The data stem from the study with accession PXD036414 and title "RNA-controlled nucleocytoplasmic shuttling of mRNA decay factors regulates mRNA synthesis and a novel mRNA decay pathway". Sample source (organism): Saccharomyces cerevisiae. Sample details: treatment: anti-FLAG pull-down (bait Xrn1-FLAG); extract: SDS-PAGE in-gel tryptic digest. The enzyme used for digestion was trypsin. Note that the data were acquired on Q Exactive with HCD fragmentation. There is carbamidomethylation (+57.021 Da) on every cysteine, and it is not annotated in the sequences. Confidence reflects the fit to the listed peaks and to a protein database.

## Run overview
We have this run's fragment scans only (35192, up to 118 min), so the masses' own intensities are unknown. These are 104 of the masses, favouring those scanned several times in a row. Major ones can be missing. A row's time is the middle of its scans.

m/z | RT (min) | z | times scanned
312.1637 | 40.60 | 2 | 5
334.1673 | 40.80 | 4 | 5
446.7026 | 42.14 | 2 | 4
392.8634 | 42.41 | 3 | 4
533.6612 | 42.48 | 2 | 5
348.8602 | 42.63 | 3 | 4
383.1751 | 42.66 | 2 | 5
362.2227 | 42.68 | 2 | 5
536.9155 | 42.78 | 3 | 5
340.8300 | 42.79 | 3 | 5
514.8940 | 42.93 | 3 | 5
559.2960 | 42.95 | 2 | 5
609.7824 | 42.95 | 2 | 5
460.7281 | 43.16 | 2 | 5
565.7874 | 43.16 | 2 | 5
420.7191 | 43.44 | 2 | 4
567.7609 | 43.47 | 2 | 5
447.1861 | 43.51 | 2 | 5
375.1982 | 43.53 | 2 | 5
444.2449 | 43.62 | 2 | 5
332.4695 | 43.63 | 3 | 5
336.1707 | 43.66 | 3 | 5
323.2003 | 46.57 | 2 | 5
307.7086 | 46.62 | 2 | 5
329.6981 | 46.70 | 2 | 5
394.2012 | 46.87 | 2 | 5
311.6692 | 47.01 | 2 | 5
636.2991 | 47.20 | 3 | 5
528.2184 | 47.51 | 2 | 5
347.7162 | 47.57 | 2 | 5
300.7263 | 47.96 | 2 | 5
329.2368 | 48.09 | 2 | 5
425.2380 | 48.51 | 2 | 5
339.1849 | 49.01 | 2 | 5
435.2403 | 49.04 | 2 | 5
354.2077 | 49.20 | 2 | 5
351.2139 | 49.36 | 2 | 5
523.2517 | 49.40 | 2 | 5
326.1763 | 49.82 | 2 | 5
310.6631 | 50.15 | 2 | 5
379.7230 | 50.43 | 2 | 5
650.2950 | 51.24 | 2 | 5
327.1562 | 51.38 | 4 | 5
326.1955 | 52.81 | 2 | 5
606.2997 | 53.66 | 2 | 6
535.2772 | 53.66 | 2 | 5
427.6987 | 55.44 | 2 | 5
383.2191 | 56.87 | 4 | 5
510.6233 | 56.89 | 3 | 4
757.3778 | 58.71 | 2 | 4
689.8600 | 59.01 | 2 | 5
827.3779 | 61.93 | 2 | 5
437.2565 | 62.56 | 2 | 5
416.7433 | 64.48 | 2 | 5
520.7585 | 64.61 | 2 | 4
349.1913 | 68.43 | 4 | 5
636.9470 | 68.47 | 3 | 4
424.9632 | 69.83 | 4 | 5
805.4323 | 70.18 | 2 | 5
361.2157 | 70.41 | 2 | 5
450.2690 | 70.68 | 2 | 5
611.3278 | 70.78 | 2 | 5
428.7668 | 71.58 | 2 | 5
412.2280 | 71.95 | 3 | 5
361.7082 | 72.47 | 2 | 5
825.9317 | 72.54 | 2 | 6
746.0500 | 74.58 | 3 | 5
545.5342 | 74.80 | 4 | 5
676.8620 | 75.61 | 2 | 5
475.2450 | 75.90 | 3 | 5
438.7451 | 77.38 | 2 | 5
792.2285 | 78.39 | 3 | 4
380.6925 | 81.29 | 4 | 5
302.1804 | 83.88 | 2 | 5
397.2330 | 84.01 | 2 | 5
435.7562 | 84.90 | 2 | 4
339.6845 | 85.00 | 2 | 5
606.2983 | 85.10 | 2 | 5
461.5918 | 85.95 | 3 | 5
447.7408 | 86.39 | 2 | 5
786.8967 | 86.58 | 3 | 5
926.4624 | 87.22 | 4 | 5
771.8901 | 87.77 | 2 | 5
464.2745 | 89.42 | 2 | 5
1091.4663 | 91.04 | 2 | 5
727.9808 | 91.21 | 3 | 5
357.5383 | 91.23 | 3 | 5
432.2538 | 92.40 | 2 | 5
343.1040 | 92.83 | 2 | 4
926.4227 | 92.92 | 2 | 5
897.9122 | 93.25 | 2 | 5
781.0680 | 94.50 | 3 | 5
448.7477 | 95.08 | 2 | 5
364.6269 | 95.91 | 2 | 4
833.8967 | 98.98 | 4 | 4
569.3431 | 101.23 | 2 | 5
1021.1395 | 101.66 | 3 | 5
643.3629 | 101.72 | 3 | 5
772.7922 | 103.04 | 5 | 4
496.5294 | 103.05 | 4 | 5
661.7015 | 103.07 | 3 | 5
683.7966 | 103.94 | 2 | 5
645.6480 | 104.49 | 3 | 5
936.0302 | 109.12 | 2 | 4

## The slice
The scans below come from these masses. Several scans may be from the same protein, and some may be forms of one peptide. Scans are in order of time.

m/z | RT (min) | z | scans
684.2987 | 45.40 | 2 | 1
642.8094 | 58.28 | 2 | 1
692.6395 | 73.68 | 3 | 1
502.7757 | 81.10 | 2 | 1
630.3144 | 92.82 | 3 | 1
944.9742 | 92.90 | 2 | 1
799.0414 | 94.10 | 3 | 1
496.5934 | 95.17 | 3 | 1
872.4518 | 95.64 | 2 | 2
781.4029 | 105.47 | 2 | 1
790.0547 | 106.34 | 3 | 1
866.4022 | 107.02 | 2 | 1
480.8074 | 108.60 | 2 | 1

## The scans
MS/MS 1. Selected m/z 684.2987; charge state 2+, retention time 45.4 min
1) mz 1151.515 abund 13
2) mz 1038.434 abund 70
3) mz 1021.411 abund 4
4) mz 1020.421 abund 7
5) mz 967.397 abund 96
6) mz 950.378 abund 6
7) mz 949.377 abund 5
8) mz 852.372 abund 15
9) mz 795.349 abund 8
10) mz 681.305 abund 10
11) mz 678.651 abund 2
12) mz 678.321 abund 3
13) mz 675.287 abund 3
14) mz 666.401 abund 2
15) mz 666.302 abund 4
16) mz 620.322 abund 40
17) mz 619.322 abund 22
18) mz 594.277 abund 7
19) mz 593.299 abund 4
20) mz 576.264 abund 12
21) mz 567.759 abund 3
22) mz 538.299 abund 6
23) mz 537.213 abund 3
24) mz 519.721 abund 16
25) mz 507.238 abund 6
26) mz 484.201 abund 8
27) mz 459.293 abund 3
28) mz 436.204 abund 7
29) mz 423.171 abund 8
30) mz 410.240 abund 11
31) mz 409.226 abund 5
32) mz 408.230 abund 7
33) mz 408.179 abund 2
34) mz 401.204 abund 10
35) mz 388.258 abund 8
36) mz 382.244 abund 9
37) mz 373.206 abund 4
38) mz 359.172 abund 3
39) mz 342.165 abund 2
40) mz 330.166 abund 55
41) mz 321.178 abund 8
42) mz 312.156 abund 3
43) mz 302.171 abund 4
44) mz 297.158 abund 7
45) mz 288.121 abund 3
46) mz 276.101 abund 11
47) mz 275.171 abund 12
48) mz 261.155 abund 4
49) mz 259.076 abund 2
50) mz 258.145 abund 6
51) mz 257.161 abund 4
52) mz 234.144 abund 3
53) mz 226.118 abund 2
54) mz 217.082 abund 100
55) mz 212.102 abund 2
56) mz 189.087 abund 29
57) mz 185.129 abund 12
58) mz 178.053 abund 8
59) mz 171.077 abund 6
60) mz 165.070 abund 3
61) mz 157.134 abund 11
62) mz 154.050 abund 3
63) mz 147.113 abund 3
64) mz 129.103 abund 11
Rank 1: SELAN(deam)GNSSADSSK, probability 99%
Source protein: Nucleolar pre-ribosomal-associated protein 1 (URB1, P34241)
Peak assignments: 129.103 (y1-H2O), 147.113 (y1), 157.134 (int(LA-CO)), 185.129 (int(LA)), 189.087 (a2), 217.082 (b2), 234.144 (y2), 302.171 (a3), 312.156 (b3-H2O), 321.178 (y3), 330.166 (b3), 373.206 (a4), 401.204 (b4), 436.204 (y4), 484.201 (y10++), 507.238 (y5), 519.721 (y11++), 576.264 (y12++), 594.277 (y6), 681.305 (y7), 795.349 (y8), 852.372 (y9), 950.378 (y10-NH3), 967.397 (y10), 1020.421 (y11-H2O), 1021.411 (y11-NH3), 1038.434 (y11), 1151.515 (y12)

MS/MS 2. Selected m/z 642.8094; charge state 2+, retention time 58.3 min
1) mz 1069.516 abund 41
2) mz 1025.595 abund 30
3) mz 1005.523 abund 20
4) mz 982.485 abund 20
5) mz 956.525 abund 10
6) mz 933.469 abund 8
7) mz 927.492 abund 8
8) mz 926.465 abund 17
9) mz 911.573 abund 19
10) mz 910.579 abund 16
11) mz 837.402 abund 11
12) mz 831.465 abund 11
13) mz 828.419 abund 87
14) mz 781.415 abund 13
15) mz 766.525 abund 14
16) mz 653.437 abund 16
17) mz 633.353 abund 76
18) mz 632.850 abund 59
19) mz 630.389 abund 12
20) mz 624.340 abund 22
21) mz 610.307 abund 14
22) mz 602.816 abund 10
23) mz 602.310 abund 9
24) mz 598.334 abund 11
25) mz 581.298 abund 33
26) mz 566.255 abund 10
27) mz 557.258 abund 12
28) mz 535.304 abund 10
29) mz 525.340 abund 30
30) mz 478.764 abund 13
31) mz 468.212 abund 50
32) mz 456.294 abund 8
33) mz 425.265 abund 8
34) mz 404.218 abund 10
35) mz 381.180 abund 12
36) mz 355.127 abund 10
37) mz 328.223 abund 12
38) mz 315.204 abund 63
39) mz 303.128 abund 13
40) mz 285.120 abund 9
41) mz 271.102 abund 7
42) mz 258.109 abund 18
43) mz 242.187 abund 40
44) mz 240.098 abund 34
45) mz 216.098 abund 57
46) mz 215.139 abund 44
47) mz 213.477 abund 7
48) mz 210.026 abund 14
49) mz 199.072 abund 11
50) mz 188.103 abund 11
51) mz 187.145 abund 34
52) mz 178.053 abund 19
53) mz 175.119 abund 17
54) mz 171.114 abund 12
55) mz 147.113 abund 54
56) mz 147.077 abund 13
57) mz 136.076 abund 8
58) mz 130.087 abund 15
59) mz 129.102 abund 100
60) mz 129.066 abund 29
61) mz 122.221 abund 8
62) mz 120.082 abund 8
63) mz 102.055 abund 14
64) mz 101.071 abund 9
Rank 1: TNSSNSLISSM(ox)K, probability 99%
Source protein: Nucleolar pre-ribosomal-associated protein 1 (URB1, P34241)
Peak assignments: 129.102 (y1-H2O), 130.087 (y1-NH3), 147.113 (y1), 188.103 (a2), 199.072 (b2-NH3), 216.098 (b2), 285.120 (b3-H2O), 303.128 (b3), 381.180 (y3), 468.212 (y4), 581.298 (y5), 781.415 (y7), 982.485 (y9), 1005.523 (y10-CH4SO), 1069.516 (y10)
Probably mixed in: EQDGSLKPLPAK (2+, m/z 641.85): 258.109 (b2), 315.204 (y3), 525.340 (y5), 653.437 (y6), 1025.595 (y10)

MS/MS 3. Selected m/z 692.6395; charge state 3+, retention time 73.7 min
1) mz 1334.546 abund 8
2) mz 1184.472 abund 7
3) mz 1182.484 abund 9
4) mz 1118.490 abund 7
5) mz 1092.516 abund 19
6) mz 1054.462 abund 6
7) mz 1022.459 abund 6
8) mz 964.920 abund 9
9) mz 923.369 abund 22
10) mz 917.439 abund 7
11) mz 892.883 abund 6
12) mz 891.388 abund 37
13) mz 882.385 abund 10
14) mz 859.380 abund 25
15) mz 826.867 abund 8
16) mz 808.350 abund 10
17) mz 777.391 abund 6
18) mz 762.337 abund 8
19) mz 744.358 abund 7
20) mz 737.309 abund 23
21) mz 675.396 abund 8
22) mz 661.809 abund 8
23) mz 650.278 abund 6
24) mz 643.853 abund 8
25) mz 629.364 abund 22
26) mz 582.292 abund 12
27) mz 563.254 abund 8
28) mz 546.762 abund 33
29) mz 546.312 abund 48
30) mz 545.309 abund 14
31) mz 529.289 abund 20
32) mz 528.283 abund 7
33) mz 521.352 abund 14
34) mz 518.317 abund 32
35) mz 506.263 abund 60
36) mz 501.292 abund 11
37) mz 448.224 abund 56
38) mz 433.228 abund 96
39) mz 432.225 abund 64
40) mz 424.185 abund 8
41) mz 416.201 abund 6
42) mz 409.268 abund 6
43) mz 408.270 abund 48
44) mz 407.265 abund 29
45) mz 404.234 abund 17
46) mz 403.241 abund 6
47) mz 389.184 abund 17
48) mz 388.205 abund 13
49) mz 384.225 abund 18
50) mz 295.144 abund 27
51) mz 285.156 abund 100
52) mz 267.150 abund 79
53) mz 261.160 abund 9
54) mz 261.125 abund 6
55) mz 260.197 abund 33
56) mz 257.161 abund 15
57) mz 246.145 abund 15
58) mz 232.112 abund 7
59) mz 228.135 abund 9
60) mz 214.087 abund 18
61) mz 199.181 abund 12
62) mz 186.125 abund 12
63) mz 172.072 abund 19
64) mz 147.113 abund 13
Rank 1: FFEENKVCVDASSDPM(ox)GK, probability 99%
Source protein: Nucleolar pre-ribosomal-associated protein 1 (URB1, P34241)
Peak assignments: 147.113 (y1), 186.125 (y2-H2O), 267.150 (a2), 295.144 (b2), 384.225 (y4-CH4SO), 389.184 (b6-H2O++), 424.185 (b3), 448.224 (y4), 563.254 (y5), 650.278 (y6), 737.309 (y7), 762.337 (y14++), 808.350 (y8), 826.867 (y15++), 859.380 (y9-CH4SO), 882.385 (y16-H2O++), 891.388 (y16++), 923.369 (y9), 964.920 (y17++), 1022.459 (y10), 1054.462 (b8), 1182.484 (y11)

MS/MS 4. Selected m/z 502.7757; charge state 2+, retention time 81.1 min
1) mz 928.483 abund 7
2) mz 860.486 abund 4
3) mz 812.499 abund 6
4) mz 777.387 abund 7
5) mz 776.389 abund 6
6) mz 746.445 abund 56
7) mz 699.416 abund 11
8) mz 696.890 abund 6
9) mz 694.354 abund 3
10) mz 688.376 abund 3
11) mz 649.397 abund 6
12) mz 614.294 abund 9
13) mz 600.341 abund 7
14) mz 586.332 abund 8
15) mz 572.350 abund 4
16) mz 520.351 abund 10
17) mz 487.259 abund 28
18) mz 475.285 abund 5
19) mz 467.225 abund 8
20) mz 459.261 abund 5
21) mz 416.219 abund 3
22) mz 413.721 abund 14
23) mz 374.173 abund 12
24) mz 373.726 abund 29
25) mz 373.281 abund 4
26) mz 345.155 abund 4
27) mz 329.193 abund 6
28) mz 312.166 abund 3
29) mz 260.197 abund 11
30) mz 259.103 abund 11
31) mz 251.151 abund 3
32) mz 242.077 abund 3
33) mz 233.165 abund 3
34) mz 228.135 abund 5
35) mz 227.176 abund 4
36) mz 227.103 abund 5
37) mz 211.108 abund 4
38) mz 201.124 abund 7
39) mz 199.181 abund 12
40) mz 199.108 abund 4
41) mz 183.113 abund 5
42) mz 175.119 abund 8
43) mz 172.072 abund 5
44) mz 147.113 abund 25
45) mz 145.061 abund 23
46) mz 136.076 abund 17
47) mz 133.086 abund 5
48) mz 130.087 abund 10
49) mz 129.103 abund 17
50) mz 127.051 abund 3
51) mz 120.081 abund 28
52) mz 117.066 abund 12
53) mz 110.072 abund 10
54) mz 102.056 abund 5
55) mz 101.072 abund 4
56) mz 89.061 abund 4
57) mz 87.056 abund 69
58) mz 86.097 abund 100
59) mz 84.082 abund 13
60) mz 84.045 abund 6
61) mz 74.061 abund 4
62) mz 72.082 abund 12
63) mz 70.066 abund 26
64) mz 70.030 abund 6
Rank 1: SGNPEFLIK, probability 99%
Source protein: Nucleolar pre-ribosomal-associated protein 1 (URB1, P34241)
Peak assignments: 70.066 (immonium P), 84.045 (immonium E-H2O), 84.082 (immonium K-NH3), 86.097 (immonium L/I), 87.056 (immonium N), 102.056 (immonium E), 117.066 (a2), 120.081 (immonium F), 127.051 (b2-H2O), 129.103 (y1-H2O), 130.087 (y1-NH3), 145.061 (b2), 147.113 (y1), 172.072 (int(GN)), 199.108 (int(PE-CO)), 199.181 (int(LI-CO)), 227.103 (int(PE)), 227.176 (int(LI)), 242.077 (b3-NH3), 259.103 (b3), 260.197 (y2), 373.281 (y3), 373.726 (y6++), 374.173 (int(PEF)), 459.261 (y8++), 487.259 (int(PEFL)), 520.351 (y4), 600.341 (int(PEFLI)), 649.397 (y5), 746.445 (y6), 860.486 (y7)
Probably mixed in: LNETVHILVGTPGR (3+, m/z 502.62): 175.119 (y1), 228.135 (b2), 329.193 (y3), 586.332 (y6), 694.354 (b6), 699.416 (y7), 812.499 (y8)

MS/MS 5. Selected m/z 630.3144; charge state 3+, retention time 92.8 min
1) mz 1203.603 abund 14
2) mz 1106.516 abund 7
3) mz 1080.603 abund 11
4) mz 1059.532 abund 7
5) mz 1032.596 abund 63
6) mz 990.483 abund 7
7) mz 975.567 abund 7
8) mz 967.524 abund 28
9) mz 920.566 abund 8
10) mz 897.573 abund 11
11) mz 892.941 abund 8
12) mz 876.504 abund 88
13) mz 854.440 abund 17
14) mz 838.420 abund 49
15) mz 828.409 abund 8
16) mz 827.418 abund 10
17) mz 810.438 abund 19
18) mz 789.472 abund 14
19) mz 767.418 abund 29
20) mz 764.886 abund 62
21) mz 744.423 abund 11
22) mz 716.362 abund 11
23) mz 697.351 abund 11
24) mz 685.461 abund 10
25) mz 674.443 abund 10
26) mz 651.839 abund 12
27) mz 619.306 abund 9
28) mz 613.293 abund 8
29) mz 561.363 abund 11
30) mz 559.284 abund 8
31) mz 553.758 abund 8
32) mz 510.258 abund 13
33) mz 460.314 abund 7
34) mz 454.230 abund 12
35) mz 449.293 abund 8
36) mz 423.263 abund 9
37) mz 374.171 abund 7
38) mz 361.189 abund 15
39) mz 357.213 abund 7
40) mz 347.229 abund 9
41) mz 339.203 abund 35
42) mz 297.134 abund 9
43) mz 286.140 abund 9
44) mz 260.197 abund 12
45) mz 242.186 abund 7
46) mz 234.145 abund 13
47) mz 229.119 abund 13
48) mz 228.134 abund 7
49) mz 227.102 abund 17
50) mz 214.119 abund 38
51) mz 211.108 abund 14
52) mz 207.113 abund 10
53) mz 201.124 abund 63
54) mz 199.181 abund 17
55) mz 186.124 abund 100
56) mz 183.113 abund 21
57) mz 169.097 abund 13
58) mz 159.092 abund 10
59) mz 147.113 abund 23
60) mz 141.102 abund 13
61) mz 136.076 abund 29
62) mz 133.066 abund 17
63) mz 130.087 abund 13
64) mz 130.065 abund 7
Rank 1: NVFPEVSDHDVNIYLK, probability 90%
Source protein: Nucleolar pre-ribosomal-associated protein 1 (URB1, P34241)
Peak assignments: 130.087 (y1-NH3), 136.076 (immonium Y), 147.113 (y1), 186.124 (a2), 214.119 (b2), 242.186 (y2-H2O), 260.197 (y2), 361.189 (b3), 374.171 (int(FPE)), 423.263 (y3), 510.258 (y13+++), 559.284 (y14+++), 651.839 (y11++), 716.362 (y12++), 764.886 (y13++), 838.420 (y14++), 1203.603 (y10)

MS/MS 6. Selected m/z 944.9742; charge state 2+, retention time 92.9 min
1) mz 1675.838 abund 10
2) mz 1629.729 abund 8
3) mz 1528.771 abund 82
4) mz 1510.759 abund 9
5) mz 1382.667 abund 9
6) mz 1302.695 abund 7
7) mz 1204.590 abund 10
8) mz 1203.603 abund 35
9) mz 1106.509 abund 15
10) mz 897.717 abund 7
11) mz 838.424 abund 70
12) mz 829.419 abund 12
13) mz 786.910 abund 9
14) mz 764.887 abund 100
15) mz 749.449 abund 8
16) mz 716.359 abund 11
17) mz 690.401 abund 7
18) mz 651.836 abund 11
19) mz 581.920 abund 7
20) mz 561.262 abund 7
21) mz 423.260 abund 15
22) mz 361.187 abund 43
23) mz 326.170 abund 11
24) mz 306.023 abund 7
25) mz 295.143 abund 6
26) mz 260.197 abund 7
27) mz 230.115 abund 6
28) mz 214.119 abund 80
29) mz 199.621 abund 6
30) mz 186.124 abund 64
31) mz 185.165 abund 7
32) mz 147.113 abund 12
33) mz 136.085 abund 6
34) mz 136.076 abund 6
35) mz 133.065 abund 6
The same neutral mass as scan 5, at another charge and at about the same time. The peaks in common include that scan's y1, y2, y3, y10, y11++, y12++, y13++ and y14++.
Rank 1: NVFPEVSDHDVNIYLK, probability 99%
Source protein: Nucleolar pre-ribosomal-associated protein 1 (URB1, P34241)
Peak assignments: 136.076 (immonium Y), 147.113 (y1), 186.124 (a2), 214.119 (b2), 260.197 (y2), 326.170 (int(PEV)), 361.187 (b3), 423.260 (y3), 651.836 (y11++), 716.359 (y12++), 749.449 (y6), 764.887 (y13++), 829.419 (y14-H2O++), 838.424 (y14++), 1203.603 (y10), 1510.759 (y13-H2O), 1528.771 (y13), 1675.838 (y14)

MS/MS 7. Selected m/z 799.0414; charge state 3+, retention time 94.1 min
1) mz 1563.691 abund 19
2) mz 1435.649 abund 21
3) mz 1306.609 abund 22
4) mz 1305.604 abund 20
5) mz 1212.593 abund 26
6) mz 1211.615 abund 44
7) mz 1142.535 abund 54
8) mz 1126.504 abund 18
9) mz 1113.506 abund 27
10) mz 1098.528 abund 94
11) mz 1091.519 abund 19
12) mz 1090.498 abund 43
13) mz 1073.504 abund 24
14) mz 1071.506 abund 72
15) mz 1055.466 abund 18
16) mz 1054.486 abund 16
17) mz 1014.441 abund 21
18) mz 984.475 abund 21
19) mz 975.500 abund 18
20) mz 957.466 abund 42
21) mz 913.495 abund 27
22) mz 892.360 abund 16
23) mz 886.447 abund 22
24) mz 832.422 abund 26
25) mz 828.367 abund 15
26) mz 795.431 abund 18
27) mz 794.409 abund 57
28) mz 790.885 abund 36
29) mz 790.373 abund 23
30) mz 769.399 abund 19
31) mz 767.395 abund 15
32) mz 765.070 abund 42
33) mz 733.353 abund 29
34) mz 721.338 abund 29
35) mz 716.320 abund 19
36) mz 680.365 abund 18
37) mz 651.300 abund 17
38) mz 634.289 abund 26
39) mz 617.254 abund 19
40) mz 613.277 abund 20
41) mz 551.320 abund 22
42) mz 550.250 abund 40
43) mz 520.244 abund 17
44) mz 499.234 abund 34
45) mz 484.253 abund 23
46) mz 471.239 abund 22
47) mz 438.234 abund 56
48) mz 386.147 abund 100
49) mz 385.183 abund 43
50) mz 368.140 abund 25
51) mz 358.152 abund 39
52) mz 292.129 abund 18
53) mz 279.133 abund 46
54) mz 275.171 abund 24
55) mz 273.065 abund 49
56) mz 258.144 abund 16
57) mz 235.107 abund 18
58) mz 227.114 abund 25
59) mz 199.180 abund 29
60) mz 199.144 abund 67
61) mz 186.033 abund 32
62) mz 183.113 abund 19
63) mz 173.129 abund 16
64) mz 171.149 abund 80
Rank 1: VVFSGENVEEYANYNELYQK, probability 99%
Source protein: Nucleolar pre-ribosomal-associated protein 1 (URB1, P34241)
Peak assignments: 171.149 (a2), 199.144 (b2), 258.144 (y2-NH3), 275.171 (y2), 292.129 (int(FSG)), 438.234 (y3), 551.320 (y4), 680.365 (y5), 716.320 (b7-NH3), 733.353 (b7), 794.409 (y6), 832.422 (b8), 957.466 (y7), 1054.486 (y8-NH3), 1071.506 (y8), 1090.498 (b10), 1142.535 (y9), 1305.604 (y10), 1306.609 (b12-H2O), 1563.691 (y12)

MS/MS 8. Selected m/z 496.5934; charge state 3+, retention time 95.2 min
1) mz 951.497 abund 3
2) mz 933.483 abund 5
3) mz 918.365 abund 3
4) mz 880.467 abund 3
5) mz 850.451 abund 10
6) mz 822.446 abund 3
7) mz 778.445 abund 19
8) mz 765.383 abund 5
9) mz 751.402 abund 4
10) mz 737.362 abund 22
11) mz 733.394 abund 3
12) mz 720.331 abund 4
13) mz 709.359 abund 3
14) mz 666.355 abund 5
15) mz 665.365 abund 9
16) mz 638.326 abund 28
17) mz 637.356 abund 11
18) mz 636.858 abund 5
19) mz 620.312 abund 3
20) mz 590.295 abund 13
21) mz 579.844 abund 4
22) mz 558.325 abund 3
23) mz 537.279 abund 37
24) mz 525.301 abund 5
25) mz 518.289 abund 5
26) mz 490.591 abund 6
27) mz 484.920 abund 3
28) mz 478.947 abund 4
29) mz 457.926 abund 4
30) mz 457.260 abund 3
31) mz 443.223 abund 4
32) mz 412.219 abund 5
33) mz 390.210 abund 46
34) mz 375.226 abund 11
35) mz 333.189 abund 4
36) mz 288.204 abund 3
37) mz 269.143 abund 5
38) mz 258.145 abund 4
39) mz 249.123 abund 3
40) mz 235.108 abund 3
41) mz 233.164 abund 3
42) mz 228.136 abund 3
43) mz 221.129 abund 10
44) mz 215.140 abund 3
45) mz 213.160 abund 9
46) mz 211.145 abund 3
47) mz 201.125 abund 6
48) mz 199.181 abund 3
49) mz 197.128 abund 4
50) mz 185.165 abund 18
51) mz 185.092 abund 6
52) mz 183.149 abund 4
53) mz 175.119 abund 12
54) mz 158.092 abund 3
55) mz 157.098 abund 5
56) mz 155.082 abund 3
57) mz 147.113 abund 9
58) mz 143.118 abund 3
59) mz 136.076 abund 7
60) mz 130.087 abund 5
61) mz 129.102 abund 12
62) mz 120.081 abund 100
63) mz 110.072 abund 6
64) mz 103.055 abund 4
Rank 1: KANEFFLTFGASR, probability 99%
Source protein: Nucleolar pre-ribosomal-associated protein 1 (URB1, P34241)
Peak assignments: 120.081 (immonium F), 158.092 (y1-NH3), 175.119 (y1), 197.128 (int(LT-H2O)), 215.140 (int(LT)), 221.129 (int(TF-CO)), 249.123 (int(TF)), 269.143 (y5++), 333.189 (y3), 390.210 (y4), 443.223 (b4), 490.591 (prec-H2O+++), 537.279 (y5), 590.295 (b5), 620.312 (y6-H2O), 638.326 (y6), 720.331 (b6-NH3), 733.394 (y7-H2O), 737.362 (b6), 850.451 (b7), 880.467 (y8-H2O), 933.483 (b8-H2O), 951.497 (b8)

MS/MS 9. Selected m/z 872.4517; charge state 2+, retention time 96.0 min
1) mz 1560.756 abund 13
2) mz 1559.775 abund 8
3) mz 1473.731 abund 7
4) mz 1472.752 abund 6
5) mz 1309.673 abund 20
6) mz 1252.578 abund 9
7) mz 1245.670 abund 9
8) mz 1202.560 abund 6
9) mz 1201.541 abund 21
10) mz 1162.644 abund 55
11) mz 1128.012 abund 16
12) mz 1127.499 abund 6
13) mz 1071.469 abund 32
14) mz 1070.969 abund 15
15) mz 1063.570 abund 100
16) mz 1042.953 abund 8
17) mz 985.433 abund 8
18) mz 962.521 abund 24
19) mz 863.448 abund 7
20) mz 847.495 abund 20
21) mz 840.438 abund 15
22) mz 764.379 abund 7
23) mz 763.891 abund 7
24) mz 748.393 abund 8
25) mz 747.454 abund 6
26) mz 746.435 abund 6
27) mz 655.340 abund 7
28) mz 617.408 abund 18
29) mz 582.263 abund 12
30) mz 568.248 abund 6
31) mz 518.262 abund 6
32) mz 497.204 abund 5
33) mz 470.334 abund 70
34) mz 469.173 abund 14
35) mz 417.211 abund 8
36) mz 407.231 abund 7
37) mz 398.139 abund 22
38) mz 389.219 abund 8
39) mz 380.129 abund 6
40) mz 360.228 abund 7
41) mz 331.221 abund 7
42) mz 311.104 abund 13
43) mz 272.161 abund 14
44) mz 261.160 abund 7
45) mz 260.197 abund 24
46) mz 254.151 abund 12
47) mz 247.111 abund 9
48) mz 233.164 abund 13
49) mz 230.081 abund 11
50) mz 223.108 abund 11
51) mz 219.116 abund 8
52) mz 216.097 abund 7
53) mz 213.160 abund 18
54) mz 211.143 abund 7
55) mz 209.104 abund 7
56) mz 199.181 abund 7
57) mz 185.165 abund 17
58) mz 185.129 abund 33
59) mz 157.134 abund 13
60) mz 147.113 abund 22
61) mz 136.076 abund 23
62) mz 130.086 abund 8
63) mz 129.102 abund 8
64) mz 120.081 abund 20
Rank 1: IASYM(ox)VTDTEFPIIK, probability 99%
Source protein: Nucleolar pre-ribosomal-associated protein 1 (URB1, P34241)
Peak assignments: 120.081 (immonium F), 129.102 (y1-H2O), 130.086 (y1-NH3), 136.076 (immonium Y), 147.113 (y1), 157.134 (a2), 185.129 (b2), 211.143 (int(PI)), 219.116 (int(M(ox)V-CO)), 247.111 (int(M(ox)V)), 254.151 (b3-H2O), 260.197 (y2), 272.161 (b3), 380.129 (int(SYM(ox)-H2O)), 398.139 (int(SYM(ox))), 417.211 (b4-H2O), 469.173 (int(ASYM(ox))), 470.334 (y4), 497.204 (int(SYM(ox)V)), 518.262 (b5-CH4SO), 582.263 (b5), 617.408 (y5), 655.340 (y11++), 847.495 (y7), 863.448 (prec-H2O++), 962.521 (y8), 1063.570 (y9), 1127.499 (b10), 1162.644 (y10), 1245.670 (y11-CH4SO), 1309.673 (y11), 1472.752 (y12), 1559.775 (y13)

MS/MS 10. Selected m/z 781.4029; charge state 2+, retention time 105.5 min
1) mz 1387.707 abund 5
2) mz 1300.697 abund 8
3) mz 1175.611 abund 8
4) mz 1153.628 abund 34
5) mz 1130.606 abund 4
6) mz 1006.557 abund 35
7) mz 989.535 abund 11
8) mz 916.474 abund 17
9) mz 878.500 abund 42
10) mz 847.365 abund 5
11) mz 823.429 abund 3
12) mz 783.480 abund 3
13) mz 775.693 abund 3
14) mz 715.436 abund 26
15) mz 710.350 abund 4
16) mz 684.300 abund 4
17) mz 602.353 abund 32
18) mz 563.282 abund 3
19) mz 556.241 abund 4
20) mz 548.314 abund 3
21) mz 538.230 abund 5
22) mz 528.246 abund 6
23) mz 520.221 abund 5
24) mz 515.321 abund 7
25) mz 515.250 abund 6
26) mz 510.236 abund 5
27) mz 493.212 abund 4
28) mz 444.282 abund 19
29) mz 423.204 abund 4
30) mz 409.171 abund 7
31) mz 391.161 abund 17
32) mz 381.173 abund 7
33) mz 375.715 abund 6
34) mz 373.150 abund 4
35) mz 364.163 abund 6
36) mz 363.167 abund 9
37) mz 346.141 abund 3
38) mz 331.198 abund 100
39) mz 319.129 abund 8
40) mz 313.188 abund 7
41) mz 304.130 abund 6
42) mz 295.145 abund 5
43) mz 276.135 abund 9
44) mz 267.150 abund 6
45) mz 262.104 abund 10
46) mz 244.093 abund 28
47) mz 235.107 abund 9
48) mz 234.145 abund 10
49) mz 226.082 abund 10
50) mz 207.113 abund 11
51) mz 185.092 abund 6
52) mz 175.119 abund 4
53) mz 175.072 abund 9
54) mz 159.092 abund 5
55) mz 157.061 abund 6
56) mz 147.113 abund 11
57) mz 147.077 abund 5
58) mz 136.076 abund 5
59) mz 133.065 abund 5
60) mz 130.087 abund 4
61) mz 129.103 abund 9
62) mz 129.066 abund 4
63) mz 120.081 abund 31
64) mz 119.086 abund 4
Rank 1: SSSFFQYISALPSK, probability 99%
Source protein: Nucleolar pre-ribosomal-associated protein 1 (URB1, P34241)
Peak assignments: 120.081 (immonium F), 129.103 (y1-H2O), 130.087 (y1-NH3), 136.076 (immonium Y), 147.077 (a2), 147.113 (y1), 157.061 (b2-H2O), 175.072 (b2), 185.092 (int(PS)), 207.113 (int(SF-CO)), 234.145 (y2), 235.107 (int(SF)), 244.093 (b3-H2O), 262.104 (b3), 267.150 (int(FF-CO)), 276.135 (int(FQ)), 295.145 (int(FF)), 313.188 (y3-H2O), 331.198 (y3), 391.161 (b4-H2O), 409.171 (b4), 423.204 (int(FFQ)), 444.282 (y4), 510.236 (int(SFFQ)), 515.321 (y5), 528.246 (a5), 538.230 (b5-H2O), 556.241 (b5), 602.353 (y6), 684.300 (b6), 715.436 (y7), 847.365 (b7), 878.500 (y8), 989.535 (y9-NH3), 1006.557 (y9), 1153.628 (y10), 1300.697 (y11)

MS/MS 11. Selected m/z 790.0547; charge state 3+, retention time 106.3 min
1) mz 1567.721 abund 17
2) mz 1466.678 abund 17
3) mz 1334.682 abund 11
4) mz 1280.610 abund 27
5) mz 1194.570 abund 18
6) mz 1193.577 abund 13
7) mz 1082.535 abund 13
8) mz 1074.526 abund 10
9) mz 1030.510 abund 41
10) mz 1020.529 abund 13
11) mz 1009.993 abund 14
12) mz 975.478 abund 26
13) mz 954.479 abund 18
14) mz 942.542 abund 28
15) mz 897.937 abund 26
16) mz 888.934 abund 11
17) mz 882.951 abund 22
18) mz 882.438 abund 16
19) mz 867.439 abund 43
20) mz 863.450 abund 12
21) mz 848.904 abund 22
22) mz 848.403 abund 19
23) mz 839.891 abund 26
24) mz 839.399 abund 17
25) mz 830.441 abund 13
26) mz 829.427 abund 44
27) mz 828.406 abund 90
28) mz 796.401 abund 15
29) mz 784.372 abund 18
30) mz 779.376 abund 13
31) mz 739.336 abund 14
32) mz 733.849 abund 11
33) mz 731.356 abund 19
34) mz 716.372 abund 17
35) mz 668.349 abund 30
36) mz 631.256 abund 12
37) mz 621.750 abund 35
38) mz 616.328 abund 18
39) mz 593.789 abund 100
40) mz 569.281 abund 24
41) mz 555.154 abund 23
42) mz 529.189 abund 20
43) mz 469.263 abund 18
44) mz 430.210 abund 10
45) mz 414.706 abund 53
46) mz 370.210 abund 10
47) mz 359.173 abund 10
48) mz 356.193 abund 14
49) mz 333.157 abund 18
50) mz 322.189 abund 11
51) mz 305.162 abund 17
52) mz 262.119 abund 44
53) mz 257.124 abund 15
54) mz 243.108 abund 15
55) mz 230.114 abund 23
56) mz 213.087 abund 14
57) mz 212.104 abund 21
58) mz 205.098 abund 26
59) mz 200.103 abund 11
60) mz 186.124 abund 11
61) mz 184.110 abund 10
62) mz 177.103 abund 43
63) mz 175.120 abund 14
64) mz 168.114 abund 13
Rank 1: GFGAQLVQTWSYYAQVNNHGK, probability 99%
Source protein: Nucleolar pre-ribosomal-associated protein 1 (URB1, P34241)
Peak assignments: 177.103 (a2), 186.124 (y2-H2O), 205.098 (b2), 257.124 (int(GAQ)), 262.119 (b3), 305.162 (a4), 333.157 (b4), 370.210 (int(GAQL)), 569.281 (y5), 668.349 (y6), 733.849 (y12++), 779.376 (y7-NH3), 784.372 (y13++), 796.401 (y7), 839.399 (y14-H2O++), 839.891 (y14-NH3++), 848.403 (y14++), 848.904 (y14++ iso1), 867.439 (y8), 888.934 (y15-H2O++), 897.937 (y15++), 954.479 (y16++), 1009.993 (y17-NH3++), 1030.510 (y9), 1082.535 (y19++), 1193.577 (y10), 1194.570 (y10 iso1), 1280.610 (y11), 1466.678 (y12), 1567.721 (y13)

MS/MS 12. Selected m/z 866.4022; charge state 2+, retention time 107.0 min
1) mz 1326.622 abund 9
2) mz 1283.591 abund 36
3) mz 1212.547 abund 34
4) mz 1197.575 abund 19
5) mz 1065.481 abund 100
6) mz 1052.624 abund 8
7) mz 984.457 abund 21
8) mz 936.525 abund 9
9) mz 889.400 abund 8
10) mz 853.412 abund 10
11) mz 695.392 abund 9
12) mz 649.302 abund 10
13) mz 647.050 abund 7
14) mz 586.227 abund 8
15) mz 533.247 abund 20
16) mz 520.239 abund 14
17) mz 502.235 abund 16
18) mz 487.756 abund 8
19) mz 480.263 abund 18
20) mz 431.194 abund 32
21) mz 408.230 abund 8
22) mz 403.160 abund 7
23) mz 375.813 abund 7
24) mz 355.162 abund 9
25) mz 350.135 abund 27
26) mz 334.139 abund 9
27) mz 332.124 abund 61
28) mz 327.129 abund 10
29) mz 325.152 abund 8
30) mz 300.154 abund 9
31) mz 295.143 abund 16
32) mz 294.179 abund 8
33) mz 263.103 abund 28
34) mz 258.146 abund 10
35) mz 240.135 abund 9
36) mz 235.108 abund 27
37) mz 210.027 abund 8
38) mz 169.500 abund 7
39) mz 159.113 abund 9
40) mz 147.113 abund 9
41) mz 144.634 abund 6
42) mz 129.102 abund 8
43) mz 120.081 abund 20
Rank 1: DFSVAFPDNCVWFK, probability 90%
Source protein: Nucleolar pre-ribosomal-associated protein 1 (URB1, P34241)
Peak assignments: 120.081 (immonium F), 129.102 (y1-H2O), 147.113 (y1), 235.108 (a2), 240.135 (int(SVA-H2O)), 258.146 (int(SVA)), 263.103 (b2), 294.179 (y2), 327.129 (int(PDN)), 332.124 (b3-H2O), 350.135 (b3), 431.194 (b4-H2O), 480.263 (y3), 502.235 (b5-H2O), 520.239 (b5), 533.247 (y8++), 586.227 (int(PDNCV)), 649.302 (b6-H2O), 853.412 (y6), 1065.481 (y8), 1212.547 (y9), 1283.591 (y10)

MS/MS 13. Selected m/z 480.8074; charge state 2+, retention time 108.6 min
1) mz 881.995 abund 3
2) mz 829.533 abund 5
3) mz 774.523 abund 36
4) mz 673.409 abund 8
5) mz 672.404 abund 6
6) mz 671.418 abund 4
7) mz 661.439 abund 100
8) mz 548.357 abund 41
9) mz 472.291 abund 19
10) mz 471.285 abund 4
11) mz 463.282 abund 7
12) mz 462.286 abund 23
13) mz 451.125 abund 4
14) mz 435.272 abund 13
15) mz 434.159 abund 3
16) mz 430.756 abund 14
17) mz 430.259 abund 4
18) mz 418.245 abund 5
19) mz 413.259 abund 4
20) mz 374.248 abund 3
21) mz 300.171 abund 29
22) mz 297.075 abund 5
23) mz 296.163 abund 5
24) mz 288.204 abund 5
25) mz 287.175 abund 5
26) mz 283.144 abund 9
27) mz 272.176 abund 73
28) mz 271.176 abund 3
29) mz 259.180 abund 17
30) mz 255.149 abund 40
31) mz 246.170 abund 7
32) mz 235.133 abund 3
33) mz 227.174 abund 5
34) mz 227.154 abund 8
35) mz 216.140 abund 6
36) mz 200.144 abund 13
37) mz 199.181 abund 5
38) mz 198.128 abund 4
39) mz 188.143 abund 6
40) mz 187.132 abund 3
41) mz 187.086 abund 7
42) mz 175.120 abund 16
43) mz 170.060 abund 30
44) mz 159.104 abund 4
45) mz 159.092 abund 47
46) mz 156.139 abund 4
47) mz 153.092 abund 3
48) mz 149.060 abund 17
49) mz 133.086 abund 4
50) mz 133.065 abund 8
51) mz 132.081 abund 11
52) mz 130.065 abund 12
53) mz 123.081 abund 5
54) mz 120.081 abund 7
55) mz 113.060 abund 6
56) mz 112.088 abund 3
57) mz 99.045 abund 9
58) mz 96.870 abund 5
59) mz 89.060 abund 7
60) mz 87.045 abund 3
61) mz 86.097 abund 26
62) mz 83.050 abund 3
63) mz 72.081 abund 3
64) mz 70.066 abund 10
Rank 1: WLILFLR, probability 99%
Source protein: Nucleolar pre-ribosomal-associated protein 1 (URB1, P34241)
Peak assignments: 86.097 (immonium L/I), 112.088 (immonium R-NH3), 120.081 (immonium F), 159.092 (immonium W), 175.120 (y1), 199.181 (int(LI-CO)), 227.174 (int(LI)), 271.176 (y2-NH3), 272.176 (a2), 288.204 (y2), 300.171 (b2), 413.259 (b3), 418.245 (y3-NH3), 435.272 (y3), 472.291 (prec-NH3++), 548.357 (y4), 661.439 (y5), 673.409 (b5), 774.523 (y6)

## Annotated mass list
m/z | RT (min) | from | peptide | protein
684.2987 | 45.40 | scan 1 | SELAN(deam)GNSSADSSK | URB1
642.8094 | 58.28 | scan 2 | TNSSNSLISSM(ox)K | URB1
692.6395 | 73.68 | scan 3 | FFEENKVCVDASSDPM(ox)GK | URB1
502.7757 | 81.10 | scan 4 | SGNPEFLIK | URB1
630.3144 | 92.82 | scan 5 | NVFPEVSDHDVNIYLK | URB1
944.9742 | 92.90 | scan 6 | NVFPEVSDHDVNIYLK | URB1
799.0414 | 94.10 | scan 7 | VVFSGENVEEYANYNELYQK | URB1
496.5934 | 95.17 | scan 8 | KANEFFLTFGASR | URB1
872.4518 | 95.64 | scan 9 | IASYM(ox)VTDTEFPIIK | URB1
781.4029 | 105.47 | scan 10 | SSSFFQYISALPSK | URB1
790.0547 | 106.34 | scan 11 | GFGAQLVQTWSYYAQVNNHGK | URB1
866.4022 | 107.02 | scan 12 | DFSVAFPDNCVWFK | URB1
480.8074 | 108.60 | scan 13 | WLILFLR | URB1

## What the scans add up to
- Scans 1, 2, 3, 4, 5, 6, 7, 8, 9, 10, 11, 12 and 13: 12 peptides of Nucleolar pre-ribosomal-associated protein 1 (URB1, P34241). These scans cover residues 58-78, 172-185, 284-310, 694-709, 727-742, 753-778, 826-840, 894-913 and 989-1006 of its 1764 residues.